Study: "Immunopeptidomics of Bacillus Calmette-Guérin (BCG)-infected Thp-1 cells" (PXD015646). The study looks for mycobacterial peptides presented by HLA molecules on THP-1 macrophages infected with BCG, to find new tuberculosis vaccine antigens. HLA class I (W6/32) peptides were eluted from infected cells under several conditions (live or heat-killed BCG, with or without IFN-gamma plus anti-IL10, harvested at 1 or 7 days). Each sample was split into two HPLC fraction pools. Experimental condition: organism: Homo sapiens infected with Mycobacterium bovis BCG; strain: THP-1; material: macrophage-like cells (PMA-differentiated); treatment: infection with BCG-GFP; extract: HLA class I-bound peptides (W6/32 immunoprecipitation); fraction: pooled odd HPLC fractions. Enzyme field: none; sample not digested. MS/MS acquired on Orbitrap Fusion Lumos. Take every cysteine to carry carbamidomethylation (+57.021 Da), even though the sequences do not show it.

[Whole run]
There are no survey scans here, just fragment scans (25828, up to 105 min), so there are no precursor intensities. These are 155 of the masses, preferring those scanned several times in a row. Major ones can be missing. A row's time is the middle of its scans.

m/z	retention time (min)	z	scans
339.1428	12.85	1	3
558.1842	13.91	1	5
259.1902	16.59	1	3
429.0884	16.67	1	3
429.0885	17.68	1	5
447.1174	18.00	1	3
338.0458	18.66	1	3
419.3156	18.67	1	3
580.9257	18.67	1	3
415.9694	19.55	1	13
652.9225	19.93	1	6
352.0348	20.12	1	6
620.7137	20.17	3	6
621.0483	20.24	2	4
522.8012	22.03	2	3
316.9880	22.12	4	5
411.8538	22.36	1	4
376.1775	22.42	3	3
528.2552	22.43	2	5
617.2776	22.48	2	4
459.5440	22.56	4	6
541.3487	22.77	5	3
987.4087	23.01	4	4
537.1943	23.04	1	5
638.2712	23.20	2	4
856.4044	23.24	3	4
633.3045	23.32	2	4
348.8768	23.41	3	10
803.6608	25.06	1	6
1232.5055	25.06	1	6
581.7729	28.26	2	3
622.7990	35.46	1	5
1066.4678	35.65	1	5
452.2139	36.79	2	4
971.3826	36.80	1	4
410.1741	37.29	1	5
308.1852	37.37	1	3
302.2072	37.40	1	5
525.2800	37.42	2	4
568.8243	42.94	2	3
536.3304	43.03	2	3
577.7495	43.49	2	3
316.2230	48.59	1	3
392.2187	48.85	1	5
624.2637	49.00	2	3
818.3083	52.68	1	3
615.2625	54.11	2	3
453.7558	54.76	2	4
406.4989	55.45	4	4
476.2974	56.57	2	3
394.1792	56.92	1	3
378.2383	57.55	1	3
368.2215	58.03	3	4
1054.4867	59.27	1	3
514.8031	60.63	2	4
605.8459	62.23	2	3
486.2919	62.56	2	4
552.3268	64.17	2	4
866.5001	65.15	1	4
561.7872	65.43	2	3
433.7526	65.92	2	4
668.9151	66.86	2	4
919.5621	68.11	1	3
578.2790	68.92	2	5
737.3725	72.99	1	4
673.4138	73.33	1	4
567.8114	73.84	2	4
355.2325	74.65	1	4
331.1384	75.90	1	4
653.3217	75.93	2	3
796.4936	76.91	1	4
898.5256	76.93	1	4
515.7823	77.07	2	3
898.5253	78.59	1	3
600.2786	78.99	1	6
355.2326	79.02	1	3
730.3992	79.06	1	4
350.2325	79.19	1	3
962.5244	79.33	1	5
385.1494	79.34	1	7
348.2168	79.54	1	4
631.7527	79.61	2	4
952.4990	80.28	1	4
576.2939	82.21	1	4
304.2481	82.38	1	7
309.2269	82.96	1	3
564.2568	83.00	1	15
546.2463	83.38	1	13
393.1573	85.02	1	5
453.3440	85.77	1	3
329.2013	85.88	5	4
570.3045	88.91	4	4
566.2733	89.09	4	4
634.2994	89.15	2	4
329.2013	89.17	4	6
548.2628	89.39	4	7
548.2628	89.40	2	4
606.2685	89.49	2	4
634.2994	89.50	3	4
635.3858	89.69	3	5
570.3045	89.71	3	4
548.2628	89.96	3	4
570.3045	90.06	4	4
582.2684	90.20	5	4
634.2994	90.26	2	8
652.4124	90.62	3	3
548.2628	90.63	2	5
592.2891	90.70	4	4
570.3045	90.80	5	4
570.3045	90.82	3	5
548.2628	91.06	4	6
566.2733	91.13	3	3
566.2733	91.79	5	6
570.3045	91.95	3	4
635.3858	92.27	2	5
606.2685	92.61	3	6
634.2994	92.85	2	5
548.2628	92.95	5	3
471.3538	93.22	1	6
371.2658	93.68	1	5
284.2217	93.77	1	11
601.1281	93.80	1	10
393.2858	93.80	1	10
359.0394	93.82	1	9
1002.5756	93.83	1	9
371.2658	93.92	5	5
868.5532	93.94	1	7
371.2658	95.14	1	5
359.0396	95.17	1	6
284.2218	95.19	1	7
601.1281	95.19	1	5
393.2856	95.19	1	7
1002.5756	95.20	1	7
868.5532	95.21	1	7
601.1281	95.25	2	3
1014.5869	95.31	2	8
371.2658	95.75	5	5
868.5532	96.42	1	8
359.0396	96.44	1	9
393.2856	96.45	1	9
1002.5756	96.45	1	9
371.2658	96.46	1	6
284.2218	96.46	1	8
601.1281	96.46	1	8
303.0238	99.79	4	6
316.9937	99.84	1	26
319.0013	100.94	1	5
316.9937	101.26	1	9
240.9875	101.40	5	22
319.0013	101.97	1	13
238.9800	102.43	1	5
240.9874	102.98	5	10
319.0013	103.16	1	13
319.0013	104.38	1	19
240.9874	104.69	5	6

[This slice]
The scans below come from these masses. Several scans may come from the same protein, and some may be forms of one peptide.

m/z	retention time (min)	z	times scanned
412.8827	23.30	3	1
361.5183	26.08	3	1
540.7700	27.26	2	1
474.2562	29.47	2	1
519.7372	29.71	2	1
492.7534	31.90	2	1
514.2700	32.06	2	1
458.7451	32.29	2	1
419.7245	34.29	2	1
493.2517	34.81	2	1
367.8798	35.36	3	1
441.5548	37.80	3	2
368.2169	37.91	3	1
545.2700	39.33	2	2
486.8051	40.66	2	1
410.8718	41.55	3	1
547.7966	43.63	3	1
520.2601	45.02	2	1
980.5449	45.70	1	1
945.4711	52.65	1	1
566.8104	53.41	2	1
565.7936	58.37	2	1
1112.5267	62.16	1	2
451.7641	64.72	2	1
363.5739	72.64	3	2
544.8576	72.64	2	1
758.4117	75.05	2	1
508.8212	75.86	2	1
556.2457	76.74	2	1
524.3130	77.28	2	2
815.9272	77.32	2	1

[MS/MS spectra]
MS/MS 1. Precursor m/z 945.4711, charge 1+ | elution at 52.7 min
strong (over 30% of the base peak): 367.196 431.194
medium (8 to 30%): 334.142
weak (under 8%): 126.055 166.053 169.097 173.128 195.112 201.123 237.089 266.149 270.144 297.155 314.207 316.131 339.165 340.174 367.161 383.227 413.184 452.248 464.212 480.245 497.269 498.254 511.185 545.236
Top hit: SLISNPPAM[Oxidation] - 99%
From: Nck-associated protein 1-like (NCKAP1L, P55160, Homo sapiens)
Peak assignments: 166.053: y1, 169.097: internal PA, 173.128: a2, 195.112: internal PP, 201.123: b2, 237.089: y2, 266.149: internal PPA, 270.144: y3-CH4SO, 314.207: b3, 316.131: y3-H2O, 334.142: y3, 367.196: y4-CH4SO, 383.227: b4-H2O, 413.184: y4-H2O, 431.194: y4, 497.269: b5-H2O, 498.254: b5-NH3, 545.236: y5

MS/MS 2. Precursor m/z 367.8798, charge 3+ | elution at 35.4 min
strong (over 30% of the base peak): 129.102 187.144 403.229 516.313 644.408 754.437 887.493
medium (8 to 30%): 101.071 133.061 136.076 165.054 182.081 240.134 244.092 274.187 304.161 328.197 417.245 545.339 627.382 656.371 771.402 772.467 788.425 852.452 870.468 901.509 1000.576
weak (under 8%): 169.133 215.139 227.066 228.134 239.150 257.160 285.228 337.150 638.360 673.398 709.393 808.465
Top hit: TIDQKIVER - 99%
From: Lymphoid-specific helicase (HELLS, Q9NRZ9, Homo sapiens)
Peak assignments: 101.071: Imm-Q, 187.144: a2, 215.139: b2, 244.092: internal DQ, 257.160: internal QK, 304.161: y2, 403.229: y3, 516.313: y4, 627.382: y5-NH3, 644.408: y5, 772.467: y6, 870.468: y7-NH3, 887.493: y7, 1000.576: y8

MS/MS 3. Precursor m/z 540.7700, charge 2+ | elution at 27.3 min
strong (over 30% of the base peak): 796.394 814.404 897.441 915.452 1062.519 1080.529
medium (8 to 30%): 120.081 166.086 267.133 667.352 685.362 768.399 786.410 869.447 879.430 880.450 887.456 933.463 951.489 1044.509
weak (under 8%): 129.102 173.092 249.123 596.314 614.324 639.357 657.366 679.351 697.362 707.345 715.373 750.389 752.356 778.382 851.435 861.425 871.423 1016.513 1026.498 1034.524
Top hit: EAKREAETF - 99%
From: DnaJ homolog subfamily C member 7 (DNAJC7, Q99615, Homo sapiens)
Peak assignments: 120.081: Imm-F, 166.086: y1, 173.092: a2, 249.123: y2-H2O, 267.133: y2, 596.314: b5-H2O, 614.324: b5, 657.366: a6, 667.352: b6-H2O, 685.362: b6, 752.356: y6, 786.410: a7, 796.394: b7-H2O, 814.404: b7, 880.450: y7, 887.456: a8, 897.441: b8-H2O, 915.452: b8, 951.489: y8, 1080.529: p

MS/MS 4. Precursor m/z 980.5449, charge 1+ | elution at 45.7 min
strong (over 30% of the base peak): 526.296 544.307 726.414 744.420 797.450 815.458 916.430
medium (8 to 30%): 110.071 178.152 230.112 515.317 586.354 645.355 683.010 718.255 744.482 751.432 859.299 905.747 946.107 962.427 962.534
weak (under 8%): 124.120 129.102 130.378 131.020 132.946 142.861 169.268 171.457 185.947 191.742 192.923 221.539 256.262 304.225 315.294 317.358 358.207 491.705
Top hit: TQKSVTVAF - 99%
From: DNA-binding protein SMUBP-2 (IGHMBP2, P38935, Homo sapiens)
Peak assignments: 230.112: b2, 358.207: b3, 526.296: b5-H2O, 544.307: b5, 645.355: b6, 726.414: b7-H2O, 744.420: b7, 751.432: y7, 797.450: b8-H2O, 815.458: b8, 962.534: p-H2O

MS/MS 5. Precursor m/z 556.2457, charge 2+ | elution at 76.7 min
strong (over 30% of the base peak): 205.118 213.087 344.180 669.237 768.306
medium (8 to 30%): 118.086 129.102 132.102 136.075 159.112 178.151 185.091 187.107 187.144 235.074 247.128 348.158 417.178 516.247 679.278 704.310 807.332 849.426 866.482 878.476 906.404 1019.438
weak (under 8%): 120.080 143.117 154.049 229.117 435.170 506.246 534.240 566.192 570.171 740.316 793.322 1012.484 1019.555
Top hit: no confident match

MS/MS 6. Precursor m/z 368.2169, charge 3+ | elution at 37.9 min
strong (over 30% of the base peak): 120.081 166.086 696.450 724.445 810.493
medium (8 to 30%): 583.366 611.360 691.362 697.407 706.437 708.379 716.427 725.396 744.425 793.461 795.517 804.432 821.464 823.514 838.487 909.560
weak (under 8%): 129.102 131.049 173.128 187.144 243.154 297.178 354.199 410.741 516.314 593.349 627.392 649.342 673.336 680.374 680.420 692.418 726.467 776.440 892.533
Top hit: NPKRQTLVF - 90%
From: ATP-dependent RNA helicase DDX24 (DDX24, Q9GZR7, Homo sapiens)
Peak assignments: 120.081: Imm-F, 166.086: y1, 354.199: b6-H2O++, 410.741: b7-H2O++, 611.360: internal PKRQT, 697.407: a6, 708.379: b6-NH3, 724.445: internal PKRQTL, 725.396: b6, 810.493: a7, 821.464: b7-NH3, 838.487: b7

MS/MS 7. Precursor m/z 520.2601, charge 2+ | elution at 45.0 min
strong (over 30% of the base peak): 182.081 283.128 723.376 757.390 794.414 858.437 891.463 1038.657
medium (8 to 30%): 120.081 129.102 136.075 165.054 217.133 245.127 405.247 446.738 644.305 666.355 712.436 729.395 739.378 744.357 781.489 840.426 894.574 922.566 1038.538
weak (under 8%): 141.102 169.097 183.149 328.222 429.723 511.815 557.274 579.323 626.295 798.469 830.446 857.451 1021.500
Top hit: KPMAESITY - 99%
From: Leukocyte-associated immunoglobulin-like receptor 1 (LAIR1, Q6GTX8, Homo sapiens)
Peak assignments: 136.075: Imm-Y, 182.081: y1, 283.128: y2, 429.723: b8++, 557.274: b5, 626.295: b6-H2O, 644.305: b6, 729.395: a7, 739.378: b7-H2O, 757.390: b7, 830.446: a8, 840.426: b8-H2O, 858.437: b8

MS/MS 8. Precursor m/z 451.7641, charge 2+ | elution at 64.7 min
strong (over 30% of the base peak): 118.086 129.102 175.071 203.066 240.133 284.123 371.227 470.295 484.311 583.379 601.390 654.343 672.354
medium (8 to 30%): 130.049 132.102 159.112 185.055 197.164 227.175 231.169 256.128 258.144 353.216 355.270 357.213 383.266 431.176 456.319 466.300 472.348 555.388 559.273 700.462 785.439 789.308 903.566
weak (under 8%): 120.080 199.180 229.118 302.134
Top hit: DSVEKLLV - 99%
From: Nck-associated protein 1-like (NCKAP1L, P55160, Homo sapiens)
Peak assignments: 118.086: y1, 175.071: a2, 185.055: b2-H2O, 199.180: internal LL-CO, 203.066: b2, 227.175: internal LL, 229.118: internal VE, 231.169: y2, 240.133: internal EK-H2O, 258.144: internal EK, 284.123: b3-H2O, 302.134: b3, 353.216: internal EKL-H2O, 355.270: internal KLL, 357.213: internal VEK, 371.227: internal EKL, 431.176: b4, 470.295: internal VEKL, 472.348: y4, 484.311: internal EKLL, 559.273: b5, 583.379: y5-H2O, 601.390: y5, 654.343: b6-H2O, 672.354: b6, 700.462: y6, 785.439: b7

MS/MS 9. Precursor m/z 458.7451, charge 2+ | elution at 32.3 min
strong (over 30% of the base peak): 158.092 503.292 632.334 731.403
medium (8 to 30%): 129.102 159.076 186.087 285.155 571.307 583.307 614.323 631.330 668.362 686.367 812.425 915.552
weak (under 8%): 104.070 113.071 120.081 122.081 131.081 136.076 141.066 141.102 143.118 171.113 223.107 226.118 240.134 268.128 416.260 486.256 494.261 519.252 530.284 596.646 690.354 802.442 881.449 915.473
Top hit: NAVESGRAL - 99%
From: [Pyruvate dehydrogenase [acetyl-transferring]]-phosphatase 1, mitochondrial (PDP1, Q9P0J1, Homo sapiens)
Peak assignments: 143.118: internal AV-CO, 158.092: a2, 171.113: internal AV, 186.087: b2, 268.128: b3-NH3, 285.155: b3, 416.260: y4, 503.292: y5, 614.323: y6-H2O, 632.334: y6, 731.403: y7, 802.442: y8

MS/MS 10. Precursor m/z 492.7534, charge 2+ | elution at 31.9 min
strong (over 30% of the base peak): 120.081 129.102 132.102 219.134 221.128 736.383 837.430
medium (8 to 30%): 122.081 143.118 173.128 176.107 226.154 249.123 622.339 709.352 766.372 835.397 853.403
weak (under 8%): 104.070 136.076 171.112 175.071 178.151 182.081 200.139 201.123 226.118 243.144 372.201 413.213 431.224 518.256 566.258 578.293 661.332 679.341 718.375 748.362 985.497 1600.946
Top hit: FTNKSTSSL - 99%
From: Fanconi anemia group M protein (FANCM, Q8IYD8, Homo sapiens)
Peak assignments: 120.081: Imm-F, 132.102: y1, 175.071: internal SS, 201.123: y2-H2O, 219.134: y2, 221.128: a2, 243.144: internal NK, 249.123: b2, 431.224: internal TNKS, 578.293: b5, 622.339: y6, 661.332: b6-H2O, 679.341: b6, 718.375: y7-H2O, 736.383: y7, 748.362: b7-H2O, 766.372: b7, 835.397: b8-H2O, 837.430: y8, 853.403: b8

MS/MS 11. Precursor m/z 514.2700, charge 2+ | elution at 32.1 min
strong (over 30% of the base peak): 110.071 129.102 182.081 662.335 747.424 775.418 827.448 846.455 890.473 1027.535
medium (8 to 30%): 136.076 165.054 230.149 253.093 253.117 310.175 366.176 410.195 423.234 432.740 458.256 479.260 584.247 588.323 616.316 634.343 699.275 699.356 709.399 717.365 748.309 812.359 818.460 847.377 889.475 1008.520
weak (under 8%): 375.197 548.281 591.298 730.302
Top hit: HPREAAIAY - 99%
From: Protein FAM135A (FAM135A, Q9P2D6, Homo sapiens)
Peak assignments: 110.071: Imm-H, 136.076: Imm-Y, 182.081: y1, 253.117: y2, 591.298: b5, 634.343: a6, 662.335: b6, 747.424: a7, 775.418: b7, 818.460: a8, 846.455: b8, 890.473: y8, 1027.535: p

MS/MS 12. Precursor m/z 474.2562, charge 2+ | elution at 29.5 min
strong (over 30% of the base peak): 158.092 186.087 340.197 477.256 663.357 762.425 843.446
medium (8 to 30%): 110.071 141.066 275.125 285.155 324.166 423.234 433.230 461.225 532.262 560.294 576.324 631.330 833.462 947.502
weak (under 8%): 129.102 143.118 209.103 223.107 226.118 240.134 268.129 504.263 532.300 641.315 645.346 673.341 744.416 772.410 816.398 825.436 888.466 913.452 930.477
Top hit: NAVSVHHAL - 99%
From: PH and SEC7 domain-containing protein 3 (PSD3, Q9NYI0, Homo sapiens)
Peak assignments: 110.071: Imm-H, 158.092: a2, 186.087: b2, 209.103: internal HA, 268.129: b3-NH3, 275.125: internal HH, 285.155: b3, 324.166: internal SVH, 340.197: y3, 423.234: internal VSVH, 461.225: internal SVHH, 477.256: y4, 576.324: y5, 645.346: y6-H2O, 663.357: y6, 744.416: y7-H2O, 762.425: y7, 833.462: y8, 947.502: p

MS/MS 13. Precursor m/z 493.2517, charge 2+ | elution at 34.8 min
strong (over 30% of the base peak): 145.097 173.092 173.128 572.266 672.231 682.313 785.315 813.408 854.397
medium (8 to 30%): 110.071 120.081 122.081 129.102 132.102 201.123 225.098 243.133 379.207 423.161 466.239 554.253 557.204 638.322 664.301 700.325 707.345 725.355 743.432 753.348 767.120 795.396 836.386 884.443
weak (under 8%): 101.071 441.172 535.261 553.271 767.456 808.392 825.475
Top hit: TALQHSSEL - 99%
From: Integrator complex subunit 1 (INTS1, Q8N201, Homo sapiens)
Peak assignments: 101.071: Imm-Q, 110.071: Imm-H, 132.102: y1, 145.097: a2, 173.092: b2, 225.098: internal HS, 243.133: y2-H2O, 379.207: internal LQH, 441.172: internal HSSE, 466.239: internal LQHS, 554.253: y5-H2O, 572.266: y5, 638.322: b6, 682.313: y6-H2O, 700.325: y6, 707.345: b7-H2O, 725.355: b7, 795.396: y7-H2O, 813.408: y7, 836.386: b8-H2O, 854.397: b8, 884.443: y8

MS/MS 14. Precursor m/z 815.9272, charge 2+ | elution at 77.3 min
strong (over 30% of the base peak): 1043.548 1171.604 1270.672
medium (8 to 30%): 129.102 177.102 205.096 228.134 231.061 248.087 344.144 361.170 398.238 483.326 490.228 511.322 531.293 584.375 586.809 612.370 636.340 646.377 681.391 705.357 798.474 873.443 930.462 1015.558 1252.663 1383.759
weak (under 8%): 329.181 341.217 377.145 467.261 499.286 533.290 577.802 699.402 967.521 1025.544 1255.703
Top hit: GFGDLKSPAGLQVLND - 99%
From: Elongation factor 1-beta (EEF1B2, P24534, Homo sapiens)
Peak assignments: 177.102: a2, 205.096: b2, 228.134: internal QV, 231.061: y2-NH3, 248.087: y2, 341.217: internal LQV, 344.144: y3-NH3, 361.170: y3, 377.145: b4, 398.238: internal GLQV, 467.261: internal PAGLQ, 490.228: b5, 705.357: b7, 873.443: b9, 930.462: b10, 1015.558: a11, 1025.544: b11-H2O, 1043.548: b11, 1171.604: b12, 1252.663: b13-H2O, 1270.672: b13, 1383.759: b14

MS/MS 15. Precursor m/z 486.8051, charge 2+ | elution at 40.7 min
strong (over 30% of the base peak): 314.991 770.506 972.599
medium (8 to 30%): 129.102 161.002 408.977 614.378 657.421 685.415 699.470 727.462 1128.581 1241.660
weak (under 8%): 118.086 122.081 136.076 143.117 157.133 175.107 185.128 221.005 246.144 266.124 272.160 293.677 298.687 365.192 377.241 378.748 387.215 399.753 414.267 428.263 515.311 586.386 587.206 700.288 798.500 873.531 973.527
Top hit: RVMKVLAGV - 99%
From: Carbohydrate sulfotransferase 14 (CHST14, Q8NCH0, Homo sapiens)
Peak assignments: 118.086: y1, 175.107: y2, 246.144: y3, 298.687: b5-H2O++, 387.215: b3, 399.753: b7++, 428.263: b8++, 515.311: b4, 586.386: y6, 614.378: b5, 699.470: a6, 727.462: b6, 770.506: a7, 798.500: b7, 972.599: p

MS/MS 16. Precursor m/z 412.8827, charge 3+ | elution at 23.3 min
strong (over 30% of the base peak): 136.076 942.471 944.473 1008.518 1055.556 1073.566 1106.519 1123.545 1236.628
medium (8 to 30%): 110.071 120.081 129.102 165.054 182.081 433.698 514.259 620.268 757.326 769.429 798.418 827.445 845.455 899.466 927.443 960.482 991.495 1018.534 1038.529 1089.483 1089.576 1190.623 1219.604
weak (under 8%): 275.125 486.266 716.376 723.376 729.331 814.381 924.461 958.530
Top hit: LDREQREKY - 99%
From: Proto-oncogene tyrosine-protein kinase receptor Ret (RET, P07949, Homo sapiens)
Peak assignments: 136.076: Imm-Y, 182.081: y1, 486.266: a4, 514.259: b4, 723.376: y5, 798.418: b6, 991.495: y7-NH3, 1008.518: y7, 1038.529: b8-NH3, 1055.556: b8, 1106.519: y8-NH3, 1123.545: y8, 1236.628: p

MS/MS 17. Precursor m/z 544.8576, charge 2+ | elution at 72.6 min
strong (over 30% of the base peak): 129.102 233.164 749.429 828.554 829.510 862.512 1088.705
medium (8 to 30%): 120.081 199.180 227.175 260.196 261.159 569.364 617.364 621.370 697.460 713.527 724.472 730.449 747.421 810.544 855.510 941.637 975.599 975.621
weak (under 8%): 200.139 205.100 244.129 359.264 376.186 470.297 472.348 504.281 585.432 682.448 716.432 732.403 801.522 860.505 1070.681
Top hit: FLDKILVKL - 99%
From: 1-phosphatidylinositol 4,5-bisphosphate phosphodiesterase beta-2 (PLCB2, Q00722, Homo sapiens)
Peak assignments: 120.081: Imm-F, 233.164: a2, 244.129: b4-NH3++, 260.196: y2, 261.159: b2, 359.264: y3, 376.186: b3, 470.297: internal LDKI, 472.348: y4, 504.281: b4, 585.432: y5, 617.364: b5, 713.527: y6, 730.449: b6, 801.522: a7, 810.544: y7-H2O, 828.554: y7, 829.510: b7, 941.637: y8, 1088.705: p

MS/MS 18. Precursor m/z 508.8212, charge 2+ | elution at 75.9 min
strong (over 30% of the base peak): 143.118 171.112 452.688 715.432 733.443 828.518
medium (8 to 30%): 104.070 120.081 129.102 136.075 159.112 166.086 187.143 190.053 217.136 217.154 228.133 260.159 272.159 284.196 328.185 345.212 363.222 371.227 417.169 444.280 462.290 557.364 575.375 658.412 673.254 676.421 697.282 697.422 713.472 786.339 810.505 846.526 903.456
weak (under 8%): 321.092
Top hit: unidentified

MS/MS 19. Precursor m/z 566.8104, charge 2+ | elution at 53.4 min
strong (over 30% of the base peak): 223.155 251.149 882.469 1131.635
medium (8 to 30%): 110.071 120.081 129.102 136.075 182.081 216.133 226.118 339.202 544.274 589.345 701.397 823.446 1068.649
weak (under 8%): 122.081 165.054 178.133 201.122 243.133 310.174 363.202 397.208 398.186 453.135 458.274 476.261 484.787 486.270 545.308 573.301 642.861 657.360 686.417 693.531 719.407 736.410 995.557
Top hit: HLPQIFSKY - 99%
From: SKI/DACH domain-containing protein 1 (SKIDA1, Q1XH10, Homo sapiens)
Peak assignments: 110.071: Imm-H, 120.081: Imm-F, 136.075: Imm-Y, 182.081: y1, 216.133: internal SK, 223.155: a2, 226.118: internal PQ, 251.149: b2, 310.174: y2, 339.202: internal LPQ, 363.202: internal FSK, 397.208: y3, 476.261: b4, 486.270: internal PQIF, 544.274: y4, 573.301: internal PQIFS, 589.345: b5, 657.360: y5, 701.397: internal PQIFSK, 736.410: b6, 823.446: b7, 882.469: y7, 995.557: y8

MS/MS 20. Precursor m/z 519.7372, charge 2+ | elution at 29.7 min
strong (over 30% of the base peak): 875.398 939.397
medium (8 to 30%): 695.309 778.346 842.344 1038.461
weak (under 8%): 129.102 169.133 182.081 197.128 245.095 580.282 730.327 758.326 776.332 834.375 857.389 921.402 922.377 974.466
Top hit: VPM[Oxidation]DGRNAY - 99%
From: Polyprenal reductase (SRD5A3, Q9H8P0, Homo sapiens)
Peak assignments: 169.133: a2, 182.081: y1, 197.128: b2, 245.095: internal PM[Oxidation], 580.282: y5, 695.309: y6, 778.346: y7-CH4SO, 842.344: y7, 857.389: b8, 875.398: y8-CH4SO, 922.377: y8-NH3, 939.397: y8, 1038.461: p

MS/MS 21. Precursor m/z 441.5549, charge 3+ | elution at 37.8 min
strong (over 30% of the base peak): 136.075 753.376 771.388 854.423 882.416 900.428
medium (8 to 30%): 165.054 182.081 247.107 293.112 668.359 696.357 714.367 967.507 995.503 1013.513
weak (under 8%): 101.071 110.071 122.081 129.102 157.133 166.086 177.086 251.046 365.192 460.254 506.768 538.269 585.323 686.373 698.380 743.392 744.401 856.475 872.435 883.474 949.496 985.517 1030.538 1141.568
Top hit: EPRPPHGELQY - 95%
From: Thymidylate synthase (TYMS, P04818, Homo sapiens)
Peak assignments: 101.071: Imm-Q, 110.071: Imm-H, 136.075: Imm-Y, 182.081: y1, 293.112: y2-NH3, 365.192: b3-H2O, 585.323: internal PRPPH, 686.373: a6, 696.357: b6-H2O, 714.367: b6, 743.392: a7, 753.376: b7-H2O, 771.388: b7, 872.435: a8, 882.416: b8-H2O, 900.428: b8, 985.517: a9, 995.503: b9-H2O, 1013.513: b9, 1141.568: b10

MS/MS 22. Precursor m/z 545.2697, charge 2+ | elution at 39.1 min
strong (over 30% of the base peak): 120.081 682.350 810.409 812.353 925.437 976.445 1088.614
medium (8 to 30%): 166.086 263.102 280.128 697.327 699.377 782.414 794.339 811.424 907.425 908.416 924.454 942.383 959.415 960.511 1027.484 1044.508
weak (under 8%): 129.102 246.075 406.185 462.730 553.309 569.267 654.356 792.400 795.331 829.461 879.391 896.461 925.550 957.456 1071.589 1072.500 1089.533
Top hit: LPREGEQNF - 99%
From: Nck-associated protein 1-like (NCKAP1L, P55160, Homo sapiens)
Peak assignments: 120.081: Imm-F, 166.086: y1, 263.102: y2-NH3, 280.128: y2, 462.730: b8++, 553.309: b5, 569.267: internal PREGE, 654.356: a6, 682.350: b6, 697.327: internal PREGEQ, 782.414: a7, 792.400: b7-H2O, 810.409: b7, 879.391: y7, 896.461: a8, 907.425: b8-NH3, 924.454: b8, 959.415: y8-NH3, 976.445: y8, 1089.533: p

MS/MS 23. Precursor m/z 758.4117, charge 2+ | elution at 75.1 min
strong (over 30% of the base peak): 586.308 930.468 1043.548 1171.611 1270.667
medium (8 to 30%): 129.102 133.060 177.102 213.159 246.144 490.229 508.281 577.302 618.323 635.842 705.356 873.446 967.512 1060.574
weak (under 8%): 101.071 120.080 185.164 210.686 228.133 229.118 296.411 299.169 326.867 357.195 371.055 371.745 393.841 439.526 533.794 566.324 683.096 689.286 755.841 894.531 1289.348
Against scan 14, the neutral mass is about 115.03 Da lighter. Recurring here: scan 14's b5, b7, b9, b10, b11, b12 and b13. Shifted by that mass: that scan's y2 to 133.060 (y1 here), y3 to 246.144 (y2 here).
Top hit: GFGDLKSPAGLQVLN - 99%
From: Elongation factor 1-beta (EEF1B2, P24534, Homo sapiens)
Peak assignments: 101.071: Imm-Q, 120.080: Imm-F, 133.060: y1, 177.102: a2, 185.164: internal VL-CO, 213.159: internal VL, 228.133: y2-H2O, 229.118: y2-NH3, 246.144: y2, 299.169: internal GLQ, 490.229: b5, 577.302: b12-H2O++, 586.308: b12++, 618.323: b6, 635.842: b13++, 705.356: b7, 873.446: b9, 930.468: b10, 1043.548: b11, 1171.611: b12, 1270.667: b13

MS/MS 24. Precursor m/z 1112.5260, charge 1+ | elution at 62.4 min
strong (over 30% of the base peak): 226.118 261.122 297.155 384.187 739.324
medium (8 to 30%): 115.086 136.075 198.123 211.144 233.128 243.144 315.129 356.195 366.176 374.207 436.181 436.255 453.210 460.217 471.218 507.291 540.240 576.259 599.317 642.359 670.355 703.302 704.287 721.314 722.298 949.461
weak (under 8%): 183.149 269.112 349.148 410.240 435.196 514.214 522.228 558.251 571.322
Top hit: YPLPQASSSY - 99%
From: Heterogeneous nuclear ribonucleoprotein L-like (HNRNPLL, Q8WVV9, Homo sapiens)
Peak assignments: 136.075: Imm-Y, 233.128: a2, 261.122: b2, 269.112: y2, 297.155: internal PQA, 374.207: b3, 384.187: internal PQAS, 410.240: internal LPQA, 436.255: internal PLPQ, 471.218: internal PQASS, 507.291: internal PLPQA, 514.214: y5, 558.251: internal PQASSS, 571.322: a5, 599.317: b5, 642.359: a6, 670.355: b6, 721.314: y7-H2O, 722.298: y7-NH3, 739.324: y7, 949.461: y9

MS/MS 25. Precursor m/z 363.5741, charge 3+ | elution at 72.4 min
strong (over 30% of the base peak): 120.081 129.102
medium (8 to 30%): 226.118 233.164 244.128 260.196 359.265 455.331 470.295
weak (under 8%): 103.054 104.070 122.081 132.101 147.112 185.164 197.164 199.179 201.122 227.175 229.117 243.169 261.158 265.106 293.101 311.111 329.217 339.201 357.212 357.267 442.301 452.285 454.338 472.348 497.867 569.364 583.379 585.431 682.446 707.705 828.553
The same neutral mass as scan 17, in a different charge state and at about the same time. Recurring here: scan 17's b2, y2, y3, y4, y5 and y7.
Top hit: FLDKILVKL - 99%
From: 1-phosphatidylinositol 4,5-bisphosphate phosphodiesterase beta-2 (PLCB2, Q00722, Homo sapiens)
Peak assignments: 120.081: Imm-F, 132.101: y1, 199.179: internal IL-CO, 201.122: internal LD-CO, 227.175: internal IL, 229.117: internal LD, 233.164: a2, 243.169: y2-NH3, 244.128: b4-NH3++, 260.196: y2, 261.158: b2, 357.212: b6-NH3++, 357.267: y6++, 359.265: y3, 454.338: y4-H2O, 470.295: internal LDKI, 472.348: y4, 585.431: y5, 828.553: y7

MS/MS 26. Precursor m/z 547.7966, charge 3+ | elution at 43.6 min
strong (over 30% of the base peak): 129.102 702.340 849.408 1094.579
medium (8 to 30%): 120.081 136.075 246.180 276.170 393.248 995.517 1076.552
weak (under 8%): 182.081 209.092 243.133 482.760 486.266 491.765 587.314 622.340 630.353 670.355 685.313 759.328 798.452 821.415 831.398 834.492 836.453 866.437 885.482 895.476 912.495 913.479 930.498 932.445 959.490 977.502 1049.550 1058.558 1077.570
Top hit: not identified

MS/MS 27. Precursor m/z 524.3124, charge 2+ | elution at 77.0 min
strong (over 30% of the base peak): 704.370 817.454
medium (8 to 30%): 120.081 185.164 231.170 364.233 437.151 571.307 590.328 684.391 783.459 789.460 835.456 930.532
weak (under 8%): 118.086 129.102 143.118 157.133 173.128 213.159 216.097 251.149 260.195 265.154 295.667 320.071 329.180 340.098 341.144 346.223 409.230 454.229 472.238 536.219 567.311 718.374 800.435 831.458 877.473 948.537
Top hit: HLLPENLLV - 99%
From: Nephrocystin-4 (NPHP4, O75161, Homo sapiens)
Peak assignments: 118.086: y1, 213.159: y2-H2O, 231.170: y2, 251.149: b2, 295.667: b5++, 341.144: internal PEN, 346.223: b3-H2O, 364.233: b3, 409.230: b7++, 454.229: internal LPEN, 567.311: internal PENLL, 590.328: b5, 684.391: y6, 704.370: b6, 789.460: a7, 800.435: b7-NH3, 817.454: b7, 930.532: b8

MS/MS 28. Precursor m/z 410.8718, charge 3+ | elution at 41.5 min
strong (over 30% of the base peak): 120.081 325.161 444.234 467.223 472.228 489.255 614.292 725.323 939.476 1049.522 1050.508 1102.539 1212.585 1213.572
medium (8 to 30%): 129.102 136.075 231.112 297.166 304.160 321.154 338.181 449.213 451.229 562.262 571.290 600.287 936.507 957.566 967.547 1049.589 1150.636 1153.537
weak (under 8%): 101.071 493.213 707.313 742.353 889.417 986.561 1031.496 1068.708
Top hit: QGRFQFERY - 99%
From: E3 ubiquitin-protein ligase UBR2 (UBR2, Q8IWV8, Homo sapiens)
Peak assignments: 101.071: a1, 120.081: Imm-F, 136.075: Imm-Y, 321.154: y2-NH3, 325.161: b3-NH3, 338.181: y2, 449.213: y3-H2O, 467.223: y3, 472.228: b4-NH3, 489.255: b4, 600.287: b5-NH3, 614.292: y4, 725.323: y5-NH3, 742.353: y5, 889.417: y6, 1049.522: b8, 1102.539: y8

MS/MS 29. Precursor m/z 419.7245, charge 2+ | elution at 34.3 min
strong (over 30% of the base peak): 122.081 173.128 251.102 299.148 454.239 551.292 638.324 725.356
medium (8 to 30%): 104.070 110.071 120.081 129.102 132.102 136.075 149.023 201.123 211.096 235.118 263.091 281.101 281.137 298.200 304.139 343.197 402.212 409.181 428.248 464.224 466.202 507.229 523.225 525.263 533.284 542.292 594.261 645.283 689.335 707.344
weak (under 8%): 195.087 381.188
Top hit: LSSPHGGAL - 99%
From: Integrator complex subunit 1 (INTS1, Q8N201, Homo sapiens)
Peak assignments: 110.071: Imm-H, 132.102: y1, 173.128: a2, 201.123: b2, 409.181: internal SSPH, 454.239: y5, 551.292: y6, 638.324: y7, 689.335: b8-H2O, 707.344: b8, 725.356: y8

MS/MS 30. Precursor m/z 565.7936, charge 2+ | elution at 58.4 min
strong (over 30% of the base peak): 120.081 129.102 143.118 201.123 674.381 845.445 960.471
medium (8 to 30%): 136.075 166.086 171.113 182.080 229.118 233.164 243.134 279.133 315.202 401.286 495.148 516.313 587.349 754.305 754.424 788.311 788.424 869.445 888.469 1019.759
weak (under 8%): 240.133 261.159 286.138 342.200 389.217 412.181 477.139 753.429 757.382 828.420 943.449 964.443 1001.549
Top hit: GLDGNSADLRL - 99%
From: Protein FAM135A (FAM135A, Q9P2D6, Homo sapiens) (or a close relative)
Peak assignments: 143.118: a2, 171.113: b2, 201.123: internal LD-CO, 229.118: internal LD, 286.138: b3, 401.286: y3, 516.313: y4, 587.349: y5, 674.381: y6, 788.424: y7, 828.420: y8-NH3, 845.445: y8, 943.449: y9-NH3, 960.471: y9

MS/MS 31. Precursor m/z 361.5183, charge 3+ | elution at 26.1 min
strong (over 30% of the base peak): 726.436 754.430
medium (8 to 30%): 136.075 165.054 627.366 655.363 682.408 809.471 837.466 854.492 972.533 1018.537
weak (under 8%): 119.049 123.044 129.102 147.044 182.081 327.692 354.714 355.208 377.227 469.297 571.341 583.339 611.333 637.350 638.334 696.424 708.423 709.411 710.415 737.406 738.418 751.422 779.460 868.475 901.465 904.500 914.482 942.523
Top hit: SPRRGTVM[Oxidation]Y - 90%
From: Tubulin-folding cofactor B (TBCB, Q99426, Homo sapiens)
Peak assignments: 136.075: Imm-Y, 182.081: y1, 627.366: a6, 637.350: b6-H2O, 638.334: b6-NH3, 655.363: b6, 726.436: a7, 737.406: b7-NH3, 754.430: b7, 837.466: b8-CH4SO, 901.465: b8

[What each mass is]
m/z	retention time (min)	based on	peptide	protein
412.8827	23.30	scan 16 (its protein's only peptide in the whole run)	LDREQREKY	RET (rests on one peptide)
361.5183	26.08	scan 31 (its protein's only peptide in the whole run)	SPRRGTVM[Oxidation]Y	TBCB (rests on one peptide)
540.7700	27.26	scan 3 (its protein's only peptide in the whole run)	EAKREAETF	DNAJC7 (rests on one peptide)
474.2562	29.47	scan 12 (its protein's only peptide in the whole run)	NAVSVHHAL	PSD3 (rests on one peptide)
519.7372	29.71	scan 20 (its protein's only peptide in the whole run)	VPM[Oxidation]DGRNAY	SRD5A3 (rests on one peptide)
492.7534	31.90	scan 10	FTNKSTSSL	FANCM
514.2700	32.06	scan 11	HPREAAIAY	FAM135A
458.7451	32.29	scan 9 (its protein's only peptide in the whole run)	NAVESGRAL	PDP1 (rests on one peptide)
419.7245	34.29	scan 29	LSSPHGGAL	INTS1
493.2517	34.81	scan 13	TALQHSSEL	INTS1
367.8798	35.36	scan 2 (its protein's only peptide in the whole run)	TIDQKIVER	HELLS (rests on one peptide)
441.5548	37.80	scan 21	EPRPPHGELQY	TYMS
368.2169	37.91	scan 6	NPKRQTLVF	DDX24
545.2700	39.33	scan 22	LPREGEQNF	NCKAP1L
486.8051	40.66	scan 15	RVMKVLAGV	CHST14
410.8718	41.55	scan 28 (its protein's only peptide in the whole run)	QGRFQFERY	UBR2 (rests on one peptide)
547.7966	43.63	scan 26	unlabelled	-
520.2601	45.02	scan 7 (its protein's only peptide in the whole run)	KPMAESITY	LAIR1 (rests on one peptide)
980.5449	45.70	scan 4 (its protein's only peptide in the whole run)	TQKSVTVAF	IGHMBP2 (rests on one peptide)
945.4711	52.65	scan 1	SLISNPPAM[Oxidation]	NCKAP1L
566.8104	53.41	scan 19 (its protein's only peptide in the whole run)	HLPQIFSKY	SKIDA1 (rests on one peptide)
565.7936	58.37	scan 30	GLDGNSADLRL	FAM135A (or a close relative)
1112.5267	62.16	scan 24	YPLPQASSSY	HNRNPLL
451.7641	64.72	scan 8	DSVEKLLV	NCKAP1L
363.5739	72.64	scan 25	FLDKILVKL	PLCB2
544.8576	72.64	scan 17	FLDKILVKL	PLCB2
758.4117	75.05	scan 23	GFGDLKSPAGLQVLN	EEF1B2
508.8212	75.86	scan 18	unlabelled	-
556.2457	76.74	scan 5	unlabelled	-
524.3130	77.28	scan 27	HLLPENLLV	NPHP4
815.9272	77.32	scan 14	GFGDLKSPAGLQVLND	EEF1B2

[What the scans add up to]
- Scans 1, 8 and 22: 3 peptides of Nck-associated protein 1-like (NCKAP1L, P55160, Homo sapiens). These scans cover residues 229-237, 526-533 and 818-826 of its 1127 residues.
- Scans 11 and 30: 2 peptides of Protein FAM135A (FAM135A, Q9P2D6, Homo sapiens). These scans cover residues 356-364 and 1256-1266 of its 1515 residues. 1 of the peptides could also come from a close relative.
- Scans 13 and 29: 2 peptides of Integrator complex subunit 1 (INTS1, Q8N201, Homo sapiens). These scans cover residues 464-472 and 1413-1421 of its 2190 residues.
- Scans 14 and 23: 2 peptides of Elongation factor 1-beta (EEF1B2, P24534, Homo sapiens). These scans cover residues 2-17 of its 225 residues.